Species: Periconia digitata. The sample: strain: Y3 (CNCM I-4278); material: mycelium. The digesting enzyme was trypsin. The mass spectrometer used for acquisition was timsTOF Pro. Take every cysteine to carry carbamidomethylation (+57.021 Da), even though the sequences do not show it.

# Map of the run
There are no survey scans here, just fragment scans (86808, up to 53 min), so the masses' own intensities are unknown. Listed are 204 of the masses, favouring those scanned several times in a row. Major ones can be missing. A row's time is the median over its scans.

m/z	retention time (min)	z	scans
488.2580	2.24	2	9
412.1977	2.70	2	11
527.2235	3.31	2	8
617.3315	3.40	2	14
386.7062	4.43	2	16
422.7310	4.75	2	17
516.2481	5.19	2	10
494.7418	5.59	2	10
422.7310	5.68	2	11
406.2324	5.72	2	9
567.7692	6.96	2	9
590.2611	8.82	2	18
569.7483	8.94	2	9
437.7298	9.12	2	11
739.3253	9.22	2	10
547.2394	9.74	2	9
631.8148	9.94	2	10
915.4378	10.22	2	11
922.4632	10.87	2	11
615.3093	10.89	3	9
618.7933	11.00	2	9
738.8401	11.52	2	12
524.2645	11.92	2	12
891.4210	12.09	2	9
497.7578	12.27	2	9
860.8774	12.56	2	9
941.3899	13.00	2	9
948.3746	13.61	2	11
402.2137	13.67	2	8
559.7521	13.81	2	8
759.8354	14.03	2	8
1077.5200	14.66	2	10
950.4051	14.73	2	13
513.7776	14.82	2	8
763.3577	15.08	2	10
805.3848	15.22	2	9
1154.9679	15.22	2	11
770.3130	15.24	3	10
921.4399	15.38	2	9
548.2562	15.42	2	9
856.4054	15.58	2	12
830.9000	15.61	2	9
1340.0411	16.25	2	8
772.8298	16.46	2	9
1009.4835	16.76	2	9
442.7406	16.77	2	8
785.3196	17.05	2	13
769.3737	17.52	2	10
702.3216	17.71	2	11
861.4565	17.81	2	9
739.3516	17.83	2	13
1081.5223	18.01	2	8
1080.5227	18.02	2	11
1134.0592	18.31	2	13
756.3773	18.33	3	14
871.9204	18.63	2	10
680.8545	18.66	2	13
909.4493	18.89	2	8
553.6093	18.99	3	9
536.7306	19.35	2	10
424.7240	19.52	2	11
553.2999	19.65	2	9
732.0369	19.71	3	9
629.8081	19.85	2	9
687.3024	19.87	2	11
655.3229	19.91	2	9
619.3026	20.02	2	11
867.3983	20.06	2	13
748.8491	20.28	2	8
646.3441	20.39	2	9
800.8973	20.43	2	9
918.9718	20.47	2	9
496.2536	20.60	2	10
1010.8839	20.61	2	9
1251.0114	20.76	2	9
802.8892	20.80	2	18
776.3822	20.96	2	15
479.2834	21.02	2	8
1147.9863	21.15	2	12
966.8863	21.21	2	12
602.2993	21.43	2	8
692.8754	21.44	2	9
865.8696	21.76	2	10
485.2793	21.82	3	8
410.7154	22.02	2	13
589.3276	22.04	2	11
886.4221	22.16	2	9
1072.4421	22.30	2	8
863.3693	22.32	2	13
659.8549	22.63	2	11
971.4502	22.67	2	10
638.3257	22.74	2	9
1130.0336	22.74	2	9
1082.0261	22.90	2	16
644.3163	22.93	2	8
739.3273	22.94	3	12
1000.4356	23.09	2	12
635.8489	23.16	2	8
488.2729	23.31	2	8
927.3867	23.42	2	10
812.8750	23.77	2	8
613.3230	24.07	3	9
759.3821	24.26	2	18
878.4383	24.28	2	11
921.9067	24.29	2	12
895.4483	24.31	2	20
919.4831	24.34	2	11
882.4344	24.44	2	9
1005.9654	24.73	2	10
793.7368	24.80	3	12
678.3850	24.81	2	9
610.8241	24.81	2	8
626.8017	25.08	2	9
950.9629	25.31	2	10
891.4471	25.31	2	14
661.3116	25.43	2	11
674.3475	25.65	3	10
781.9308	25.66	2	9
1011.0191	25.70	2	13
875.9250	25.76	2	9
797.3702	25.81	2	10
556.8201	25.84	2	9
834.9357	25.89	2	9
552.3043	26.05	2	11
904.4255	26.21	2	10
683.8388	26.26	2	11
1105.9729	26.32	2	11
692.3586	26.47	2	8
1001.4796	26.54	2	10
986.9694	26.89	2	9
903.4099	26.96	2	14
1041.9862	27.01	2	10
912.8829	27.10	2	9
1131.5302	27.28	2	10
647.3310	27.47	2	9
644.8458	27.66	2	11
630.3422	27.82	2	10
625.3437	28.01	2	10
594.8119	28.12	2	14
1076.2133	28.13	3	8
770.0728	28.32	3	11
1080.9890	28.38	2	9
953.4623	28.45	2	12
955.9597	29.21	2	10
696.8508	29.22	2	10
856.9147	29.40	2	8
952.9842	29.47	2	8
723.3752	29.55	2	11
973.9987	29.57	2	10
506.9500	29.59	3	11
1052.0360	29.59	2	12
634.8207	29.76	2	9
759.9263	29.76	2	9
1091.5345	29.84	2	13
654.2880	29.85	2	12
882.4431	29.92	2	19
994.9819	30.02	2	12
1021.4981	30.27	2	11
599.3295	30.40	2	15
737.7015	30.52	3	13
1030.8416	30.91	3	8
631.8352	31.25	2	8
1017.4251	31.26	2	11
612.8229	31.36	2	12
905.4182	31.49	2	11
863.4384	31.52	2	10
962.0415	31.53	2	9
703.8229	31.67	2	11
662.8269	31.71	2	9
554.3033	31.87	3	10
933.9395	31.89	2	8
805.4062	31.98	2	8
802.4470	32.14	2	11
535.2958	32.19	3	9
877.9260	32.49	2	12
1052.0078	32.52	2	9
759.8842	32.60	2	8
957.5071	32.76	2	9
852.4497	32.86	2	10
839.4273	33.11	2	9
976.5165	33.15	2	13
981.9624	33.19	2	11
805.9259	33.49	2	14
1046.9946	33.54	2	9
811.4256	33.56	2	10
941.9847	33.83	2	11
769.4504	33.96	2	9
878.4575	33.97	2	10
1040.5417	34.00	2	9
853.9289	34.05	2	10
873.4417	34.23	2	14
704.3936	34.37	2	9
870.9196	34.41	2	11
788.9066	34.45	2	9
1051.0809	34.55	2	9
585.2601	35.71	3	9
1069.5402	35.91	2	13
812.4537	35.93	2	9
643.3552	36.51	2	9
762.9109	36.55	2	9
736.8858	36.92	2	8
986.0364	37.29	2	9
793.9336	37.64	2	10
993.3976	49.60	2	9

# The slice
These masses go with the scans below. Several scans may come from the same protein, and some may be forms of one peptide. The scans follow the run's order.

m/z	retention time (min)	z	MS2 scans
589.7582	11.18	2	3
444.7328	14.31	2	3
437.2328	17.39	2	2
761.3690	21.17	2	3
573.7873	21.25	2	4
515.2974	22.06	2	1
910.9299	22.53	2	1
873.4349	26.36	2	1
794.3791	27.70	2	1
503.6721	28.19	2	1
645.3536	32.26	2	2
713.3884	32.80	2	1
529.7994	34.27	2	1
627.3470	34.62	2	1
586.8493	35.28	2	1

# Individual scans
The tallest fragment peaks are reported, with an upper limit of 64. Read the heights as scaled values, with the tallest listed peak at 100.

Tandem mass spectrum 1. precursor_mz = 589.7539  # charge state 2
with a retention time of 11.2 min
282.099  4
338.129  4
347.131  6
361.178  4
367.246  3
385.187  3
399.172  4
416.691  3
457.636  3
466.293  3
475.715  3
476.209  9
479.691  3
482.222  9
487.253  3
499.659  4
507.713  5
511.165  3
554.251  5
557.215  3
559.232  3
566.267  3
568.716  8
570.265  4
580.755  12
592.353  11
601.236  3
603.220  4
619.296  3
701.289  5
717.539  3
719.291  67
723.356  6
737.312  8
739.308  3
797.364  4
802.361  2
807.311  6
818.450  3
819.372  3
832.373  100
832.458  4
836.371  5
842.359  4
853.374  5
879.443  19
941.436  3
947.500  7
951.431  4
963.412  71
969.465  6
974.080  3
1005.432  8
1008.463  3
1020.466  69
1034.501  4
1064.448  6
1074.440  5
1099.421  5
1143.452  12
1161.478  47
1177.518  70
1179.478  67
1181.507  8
Peak identities: [(361.178, "y3+"), (476.209, "y4+"), (719.291, "y6+"), (832.373, "y7+"), (416.691, "y7++"), (963.412, "y8+"), (1064.448, "y9+"), (347.131, "b3+"), (701.289, "y6-H2O+"), (580.755, "p-H2O++")]
Suggested sequence: NTMLENDEGR [0.99]

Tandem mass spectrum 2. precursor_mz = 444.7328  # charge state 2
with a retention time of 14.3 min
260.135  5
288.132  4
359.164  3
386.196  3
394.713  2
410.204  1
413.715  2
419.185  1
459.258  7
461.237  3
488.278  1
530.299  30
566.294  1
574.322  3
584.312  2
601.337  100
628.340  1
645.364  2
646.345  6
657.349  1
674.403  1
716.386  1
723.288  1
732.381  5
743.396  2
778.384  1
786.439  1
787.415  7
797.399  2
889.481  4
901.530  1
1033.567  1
Peak identities: [(530.299, "y5+"), (601.337, "y6+"), (787.415, "y7+"), (288.132, "b2+"), (584.312, "y6-NH3+"), (260.135, "a2+")]
Suggested sequence: TWAAGNIR [0.60] or none of these [0.40]

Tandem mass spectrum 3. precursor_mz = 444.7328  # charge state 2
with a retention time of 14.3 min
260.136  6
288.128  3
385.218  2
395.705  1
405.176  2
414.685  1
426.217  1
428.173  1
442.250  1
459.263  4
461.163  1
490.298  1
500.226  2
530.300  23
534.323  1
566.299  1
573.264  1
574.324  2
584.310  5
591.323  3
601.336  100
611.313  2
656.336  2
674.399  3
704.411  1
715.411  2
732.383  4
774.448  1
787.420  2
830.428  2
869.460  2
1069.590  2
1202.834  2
Peak identities: [(459.263, "y4+"), (530.300, "y5+"), (601.336, "y6+"), (787.420, "y7+"), (385.218, "y3-NH3+"), (584.310, "y6-NH3+"), (260.136, "a2+")]
Suggested sequence: TWAAGNIR [0.85] or none of these [0.15]

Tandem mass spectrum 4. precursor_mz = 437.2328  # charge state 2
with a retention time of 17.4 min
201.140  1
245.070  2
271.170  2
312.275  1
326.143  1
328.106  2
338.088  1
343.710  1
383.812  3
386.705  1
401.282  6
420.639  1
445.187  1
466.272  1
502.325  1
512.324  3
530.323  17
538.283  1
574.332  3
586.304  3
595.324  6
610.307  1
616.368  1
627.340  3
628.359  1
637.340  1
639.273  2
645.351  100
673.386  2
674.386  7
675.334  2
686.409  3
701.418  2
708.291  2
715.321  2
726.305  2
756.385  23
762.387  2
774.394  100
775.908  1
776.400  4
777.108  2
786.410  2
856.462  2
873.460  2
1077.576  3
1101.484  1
Peak identities: [(401.282, "y3+"), (530.323, "y4+"), (645.351, "y5+"), (774.394, "y6+"), (512.324, "y4-H2O+"), (627.340, "y5-H2O+"), (756.385, "y6-H2O+")]
Suggested sequence: VEDELLR [0.99]

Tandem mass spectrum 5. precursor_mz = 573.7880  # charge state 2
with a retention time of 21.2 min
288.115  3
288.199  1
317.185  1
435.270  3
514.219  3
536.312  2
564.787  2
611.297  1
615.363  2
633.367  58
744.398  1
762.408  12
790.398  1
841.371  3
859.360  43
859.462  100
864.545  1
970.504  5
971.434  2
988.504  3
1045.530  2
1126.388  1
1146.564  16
Peak identities: [(288.199, "y2+"), (435.270, "y3+"), (536.312, "y4+"), (633.367, "y5+"), (317.185, "y5++"), (762.408, "y6+"), (859.462, "y7+"), (988.504, "y8+"), (1045.530, "y9+"), (288.115, "b3+"), (514.219, "b5+"), (859.360, "b8+"), (615.363, "y5-H2O+"), (744.398, "y6-H2O+"), (970.504, "y8-H2O+"), (841.371, "b8-H2O+"), (564.787, "p-H2O++"), (1146.564, "p+")]
Suggested sequence: TGEPEPTFIR [0.99]

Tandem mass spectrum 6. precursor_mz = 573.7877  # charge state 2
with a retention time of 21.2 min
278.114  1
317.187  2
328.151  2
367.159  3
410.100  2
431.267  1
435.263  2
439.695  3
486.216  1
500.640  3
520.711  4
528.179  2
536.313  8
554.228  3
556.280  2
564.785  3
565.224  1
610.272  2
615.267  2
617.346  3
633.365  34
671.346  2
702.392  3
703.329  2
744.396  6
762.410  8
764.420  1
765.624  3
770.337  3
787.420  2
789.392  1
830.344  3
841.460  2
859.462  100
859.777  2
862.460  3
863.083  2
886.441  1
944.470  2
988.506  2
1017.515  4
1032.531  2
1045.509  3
The same precursor as scan 5 and at about the same time. Recurring here: scan 5's y3+, y4+, y5+, y5++, y6+, y7+, y8+ and y9+.
Peak identities: [(435.263, "y3+"), (536.313, "y4+"), (633.365, "y5+"), (317.187, "y5++"), (762.410, "y6+"), (859.462, "y7+"), (988.506, "y8+"), (1045.509, "y9+"), (744.396, "y6-H2O+"), (841.460, "y7-H2O+"), (367.159, "b4-H2O+"), (564.785, "p-H2O++")]
Suggested sequence: TGEPEPTFIR [0.99]

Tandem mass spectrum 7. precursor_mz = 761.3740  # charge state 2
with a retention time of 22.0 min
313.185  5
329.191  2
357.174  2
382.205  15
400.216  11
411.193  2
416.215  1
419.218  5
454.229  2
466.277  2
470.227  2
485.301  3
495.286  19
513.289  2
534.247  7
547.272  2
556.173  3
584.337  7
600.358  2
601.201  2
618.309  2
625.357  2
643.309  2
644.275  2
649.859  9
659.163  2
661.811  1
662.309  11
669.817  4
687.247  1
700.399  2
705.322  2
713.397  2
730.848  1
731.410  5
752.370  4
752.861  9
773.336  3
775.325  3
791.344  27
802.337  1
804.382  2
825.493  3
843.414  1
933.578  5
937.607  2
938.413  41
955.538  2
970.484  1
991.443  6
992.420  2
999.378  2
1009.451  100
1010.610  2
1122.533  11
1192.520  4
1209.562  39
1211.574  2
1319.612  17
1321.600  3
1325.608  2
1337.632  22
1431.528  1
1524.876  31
Peak identities: [(419.218, "y4+"), (534.247, "y5+"), (662.309, "y6+"), (791.344, "y7+"), (938.413, "y8+"), (1009.451, "y9+"), (1122.533, "y10+"), (1209.562, "y11+"), (1337.632, "y12+"), (313.185, "b3+"), (400.216, "b4+"), (584.337, "b6+"), (731.410, "b7+"), (773.336, "y7-H2O+"), (991.443, "y9-H2O+"), (992.420, "y9-NH3+"), (1319.612, "y12-H2O+"), (382.205, "b4-H2O+"), (495.286, "b5-H2O+"), (713.397, "b7-H2O+"), (843.414, "b8-NH3+"), (970.484, "b9-H2O+"), (752.370, "p-H2O++"), (752.861, "p-NH3++")]
Suggested sequence: AIQSIAFEQDGNTK [0.99]

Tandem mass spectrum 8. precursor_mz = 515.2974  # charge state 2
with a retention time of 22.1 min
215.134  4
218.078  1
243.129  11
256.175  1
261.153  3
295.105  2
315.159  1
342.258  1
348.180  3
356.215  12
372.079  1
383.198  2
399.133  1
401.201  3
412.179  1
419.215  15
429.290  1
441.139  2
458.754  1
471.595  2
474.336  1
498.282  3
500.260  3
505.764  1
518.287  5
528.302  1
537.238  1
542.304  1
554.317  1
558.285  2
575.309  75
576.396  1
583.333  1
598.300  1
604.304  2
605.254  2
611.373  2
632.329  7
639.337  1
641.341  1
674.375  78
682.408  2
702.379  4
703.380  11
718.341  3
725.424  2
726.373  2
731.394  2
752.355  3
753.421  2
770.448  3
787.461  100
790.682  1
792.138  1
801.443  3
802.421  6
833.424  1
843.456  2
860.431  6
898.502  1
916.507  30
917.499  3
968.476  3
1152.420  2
Peak identities: [(518.287, "y4+"), (674.375, "y5+"), (787.461, "y6+"), (916.507, "y7+"), (458.754, "y7++"), (243.129, "b2+"), (356.215, "b3+"), (500.260, "y4-H2O+"), (770.448, "y6-NH3+"), (898.502, "y7-H2O+"), (215.134, "a2+")]
Suggested sequence: LEIRELEK [0.45] or none of these [0.55]

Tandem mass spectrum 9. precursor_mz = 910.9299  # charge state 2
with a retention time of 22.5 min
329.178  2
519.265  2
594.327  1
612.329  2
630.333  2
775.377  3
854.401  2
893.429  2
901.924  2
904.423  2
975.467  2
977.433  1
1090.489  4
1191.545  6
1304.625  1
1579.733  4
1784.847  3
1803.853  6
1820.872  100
Peak identities: [(519.265, "y4+"), (775.377, "y6+"), (904.423, "y7+"), (975.467, "y8+"), (1090.489, "y9+"), (1191.545, "y10+"), (1304.625, "y11+"), (1579.733, "y14+"), (854.401, "y15++"), (329.178, "b3+"), (612.329, "b6-H2O+"), (901.924, "p-H2O++"), (1820.872, "p+")]
Suggested sequence: LQSTSLTDAEQQCLAR [0.99]

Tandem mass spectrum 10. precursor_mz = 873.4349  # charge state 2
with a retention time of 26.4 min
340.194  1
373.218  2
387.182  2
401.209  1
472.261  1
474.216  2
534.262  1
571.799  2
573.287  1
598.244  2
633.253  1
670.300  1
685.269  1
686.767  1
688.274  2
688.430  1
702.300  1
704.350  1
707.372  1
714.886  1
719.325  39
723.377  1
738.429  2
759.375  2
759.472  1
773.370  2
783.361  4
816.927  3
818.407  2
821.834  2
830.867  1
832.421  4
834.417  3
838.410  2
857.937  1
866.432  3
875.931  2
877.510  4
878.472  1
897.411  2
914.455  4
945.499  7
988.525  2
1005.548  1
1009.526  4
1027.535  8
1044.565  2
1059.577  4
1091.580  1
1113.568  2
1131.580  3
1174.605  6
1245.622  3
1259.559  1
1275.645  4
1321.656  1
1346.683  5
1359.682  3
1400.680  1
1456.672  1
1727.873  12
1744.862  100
Peak identities: [(719.325, "y7+"), (832.421, "y8+"), (945.499, "y9+"), (1044.565, "y10+"), (1131.580, "y11+"), (1245.622, "y13+"), (1359.682, "y14+"), (387.182, "b4+"), (702.300, "b8+"), (914.455, "b10+"), (1027.535, "b11+"), (1113.568, "y11-H2O+"), (598.244, "b7-NH3+"), (685.269, "b8-NH3+"), (783.361, "b9-H2O+"), (897.411, "b10-NH3+"), (1009.526, "b11-H2O+")]
Suggested sequence: DTVANGGSVLIPSDSSAR [0.90]

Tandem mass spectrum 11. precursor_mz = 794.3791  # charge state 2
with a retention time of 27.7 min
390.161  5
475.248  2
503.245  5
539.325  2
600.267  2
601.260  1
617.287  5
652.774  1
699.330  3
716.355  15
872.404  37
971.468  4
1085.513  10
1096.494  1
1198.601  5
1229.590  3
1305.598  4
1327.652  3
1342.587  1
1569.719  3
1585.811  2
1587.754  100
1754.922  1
Peak identities: [(872.404, "y7+"), (971.468, "y8+"), (1085.513, "y9+"), (1198.601, "y10+"), (390.161, "b3+"), (503.245, "b4+"), (617.287, "b5+"), (716.355, "b6+"), (600.267, "b5-NH3+"), (699.330, "b6-NH3+"), (475.248, "a4+"), (1587.754, "p+")]
Suggested sequence: PYEINVPDENIER [0.90]

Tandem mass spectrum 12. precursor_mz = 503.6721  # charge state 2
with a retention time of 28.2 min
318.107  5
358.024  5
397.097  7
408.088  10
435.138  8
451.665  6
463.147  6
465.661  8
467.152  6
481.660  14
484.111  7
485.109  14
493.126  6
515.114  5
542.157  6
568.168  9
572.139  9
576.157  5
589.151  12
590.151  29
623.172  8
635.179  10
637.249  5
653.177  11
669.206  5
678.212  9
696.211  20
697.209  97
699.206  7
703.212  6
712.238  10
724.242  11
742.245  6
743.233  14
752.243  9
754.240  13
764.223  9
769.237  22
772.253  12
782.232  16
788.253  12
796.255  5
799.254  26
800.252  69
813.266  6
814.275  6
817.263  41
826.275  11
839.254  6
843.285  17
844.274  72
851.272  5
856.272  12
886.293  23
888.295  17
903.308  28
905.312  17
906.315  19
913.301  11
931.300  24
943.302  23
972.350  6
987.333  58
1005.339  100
Peak identities: none made
Suggested sequence: no confident match

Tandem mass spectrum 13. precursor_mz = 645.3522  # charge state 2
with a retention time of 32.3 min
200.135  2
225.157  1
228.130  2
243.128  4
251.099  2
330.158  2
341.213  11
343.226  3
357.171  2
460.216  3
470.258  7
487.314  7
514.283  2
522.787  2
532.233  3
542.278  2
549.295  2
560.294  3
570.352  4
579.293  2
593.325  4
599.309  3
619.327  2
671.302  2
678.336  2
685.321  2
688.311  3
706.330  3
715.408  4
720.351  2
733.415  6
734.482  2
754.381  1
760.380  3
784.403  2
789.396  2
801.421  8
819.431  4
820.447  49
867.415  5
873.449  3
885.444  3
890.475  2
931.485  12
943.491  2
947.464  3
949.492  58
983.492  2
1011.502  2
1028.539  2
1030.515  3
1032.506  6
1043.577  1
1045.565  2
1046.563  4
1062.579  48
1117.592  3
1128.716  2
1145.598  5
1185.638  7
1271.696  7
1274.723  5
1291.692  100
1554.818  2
Peak identities: [(733.415, "y7+"), (820.447, "y8+"), (949.492, "y9+"), (1062.579, "y10+"), (228.130, "b2+"), (341.213, "b3+"), (470.258, "b4+"), (801.421, "b7+"), (1030.515, "b10+"), (343.226, "y3-H2O+"), (715.408, "y7-H2O+"), (931.485, "y9-H2O+"), (1045.565, "y10-NH3+"), (522.787, "y10-H2O++"), (200.135, "a2+")]
Suggested sequence: QVIESFPAGTLK [0.35] or QVISEFPAGTLK [0.10] or none of these [0.55]
These differ by one swap of neighbours.

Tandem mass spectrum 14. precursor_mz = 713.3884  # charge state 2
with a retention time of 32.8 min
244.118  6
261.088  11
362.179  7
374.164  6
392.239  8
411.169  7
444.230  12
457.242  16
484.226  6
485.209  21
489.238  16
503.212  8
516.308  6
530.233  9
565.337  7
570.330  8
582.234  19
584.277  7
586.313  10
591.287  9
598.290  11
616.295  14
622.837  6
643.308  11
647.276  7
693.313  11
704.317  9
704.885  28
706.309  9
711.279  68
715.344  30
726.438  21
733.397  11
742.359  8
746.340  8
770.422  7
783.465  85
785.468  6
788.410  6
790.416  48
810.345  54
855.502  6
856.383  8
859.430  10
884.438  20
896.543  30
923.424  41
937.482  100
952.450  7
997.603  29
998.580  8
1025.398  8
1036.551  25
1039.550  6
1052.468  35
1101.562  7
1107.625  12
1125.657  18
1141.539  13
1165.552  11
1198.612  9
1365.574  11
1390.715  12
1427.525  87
Peak identities: [(516.308, "y4+"), (726.438, "y6+"), (783.465, "y7+"), (392.239, "y7++"), (896.543, "y8+"), (997.603, "y9+"), (1125.657, "y10+"), (530.233, "b4+"), (643.308, "b5+"), (1107.625, "y10-H2O+"), (411.169, "b3-H2O+"), (704.885, "p-NH3++")]
Suggested sequence: WNQTLGPIVLER [0.99]

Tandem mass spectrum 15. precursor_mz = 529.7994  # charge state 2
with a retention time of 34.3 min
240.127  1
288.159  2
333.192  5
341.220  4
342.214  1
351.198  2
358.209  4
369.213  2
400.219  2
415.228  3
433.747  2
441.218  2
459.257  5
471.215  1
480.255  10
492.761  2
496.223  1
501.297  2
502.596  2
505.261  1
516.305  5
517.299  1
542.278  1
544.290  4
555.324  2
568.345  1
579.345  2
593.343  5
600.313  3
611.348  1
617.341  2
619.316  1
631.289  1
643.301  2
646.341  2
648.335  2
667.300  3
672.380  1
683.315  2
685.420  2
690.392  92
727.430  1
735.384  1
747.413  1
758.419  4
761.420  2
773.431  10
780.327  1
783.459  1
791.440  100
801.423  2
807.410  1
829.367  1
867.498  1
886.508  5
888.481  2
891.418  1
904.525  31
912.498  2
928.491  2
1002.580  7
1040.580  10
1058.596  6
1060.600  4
Peak identities: [(333.192, "y2+"), (480.255, "y3+"), (593.343, "y4+"), (690.392, "y5+"), (791.440, "y6+"), (904.525, "y7+"), (501.297, "y8++"), (369.213, "b4+"), (579.345, "b6+"), (912.498, "b8+"), (773.431, "y6-H2O+"), (886.508, "y7-H2O+"), (351.198, "b4-H2O+"), (341.220, "a4+"), (1058.596, "p+"), (358.209, "int PLF"), (459.257, "int TPLF"), (544.290, "int PLFW")]
Suggested sequence: GPITPLFWK [0.99]

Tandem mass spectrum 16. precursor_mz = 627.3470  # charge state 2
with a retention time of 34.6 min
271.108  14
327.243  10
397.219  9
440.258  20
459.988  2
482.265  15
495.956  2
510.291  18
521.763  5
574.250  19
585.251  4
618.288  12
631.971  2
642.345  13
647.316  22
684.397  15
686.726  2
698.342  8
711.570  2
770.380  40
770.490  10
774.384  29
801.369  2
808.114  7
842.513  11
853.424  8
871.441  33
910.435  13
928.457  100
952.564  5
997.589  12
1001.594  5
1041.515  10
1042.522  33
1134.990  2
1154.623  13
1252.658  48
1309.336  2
Peak identities: [(397.219, "y3+"), (770.380, "y6+"), (871.441, "y7+"), (928.457, "y8+"), (1154.623, "y10+"), (853.424, "y7-H2O+"), (910.435, "y8-H2O+")]
Suggested sequence: VIIGTEMLQLH [0.99]

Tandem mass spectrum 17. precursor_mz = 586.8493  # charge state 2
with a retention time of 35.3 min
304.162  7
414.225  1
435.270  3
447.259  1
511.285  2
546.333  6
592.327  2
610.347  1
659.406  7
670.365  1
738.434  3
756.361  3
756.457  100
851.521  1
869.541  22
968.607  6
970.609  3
Peak identities: [(447.259, "y4+"), (546.333, "y5+"), (659.406, "y6+"), (756.457, "y7+"), (869.541, "y8+"), (435.270, "y8++"), (968.607, "y9+"), (304.162, "b3+"), (738.434, "y7-H2O+"), (851.521, "y8-H2O+"), (511.285, "int PIVNS")]
Suggested sequence: GFVLPIVNSVK [0.99]

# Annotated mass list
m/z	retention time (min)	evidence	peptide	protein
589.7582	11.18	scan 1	NTMLENDEGR	Glycosyltransferase 2-like domain-containing protein (A0A9W4UKR9)
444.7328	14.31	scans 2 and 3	TWAAGNIR	Glycosyltransferase 2-like domain-containing protein (A0A9W4UKR9)
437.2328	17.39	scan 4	VEDELLR	Glycosyltransferase 2-like domain-containing protein (A0A9W4UKR9)
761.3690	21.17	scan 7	AIQSIAFEQDGNTK	Glycosyltransferase 2-like domain-containing protein (A0A9W4UKR9)
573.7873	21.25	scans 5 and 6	TGEPEPTFIR	Glycosyltransferase 2-like domain-containing protein (A0A9W4UKR9)
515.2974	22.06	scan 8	LEIRELEK (only a guess)	tyrosinase (A0A9W4XKP6), if the peptide is right
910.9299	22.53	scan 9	LQSTSLTDAEQQCLAR	Epoxide hydrolase N-terminal domain-containing protein (A0A9W4U9T2)
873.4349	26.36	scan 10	DTVANGGSVLIPSDSSAR	Cleavage and polyadenylation specificity factor subunit 2 (A0A9W4UEX7)
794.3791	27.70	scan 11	PYEINVPDENIER	Epoxide hydrolase N-terminal domain-containing protein (A0A9W4U9T2)
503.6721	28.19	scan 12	unknown	-
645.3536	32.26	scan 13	QVIESFPAGTLK (only a guess)	-
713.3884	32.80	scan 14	WNQTLGPIVLER	Epoxide hydrolase N-terminal domain-containing protein (A0A9W4U9T2)
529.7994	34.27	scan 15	GPITPLFWK	Glycosyltransferase 2-like domain-containing protein (A0A9W4UKR9)
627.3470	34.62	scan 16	VIIGTEMLQLH	Cleavage and polyadenylation specificity factor subunit 2 (A0A9W4UEX7)
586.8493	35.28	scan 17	GFVLPIVNSVK	Glycosyltransferase 2-like domain-containing protein (A0A9W4UKR9)

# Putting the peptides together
- Scans 1, 3, 4, 5, 6, 7, 15 and 17: 7 peptides of Glycosyltransferase 2-like domain-containing protein (PDIGIT_LOCUS10895, A0A9W4UKR9). These scans cover residues 144-154, 484-493, 513-519, 549-566, 653-666 and 737-745 of its 966 residues. Scan 2 may belong here too.
- Scans 9, 11 and 14: 3 peptides of Epoxide hydrolase N-terminal domain-containing protein (PDIGIT_LOCUS3337, A0A9W4U9T2). These scans cover residues 6-18, 226-241 and 355-366 of its 403 residues.
- Scans 10 and 16: 2 peptides of Cleavage and polyadenylation specificity factor subunit 2 (PDIGIT_LOCUS8262, A0A9W4UEX7). These scans cover residues 268-285 and 700-710 of its 961 residues.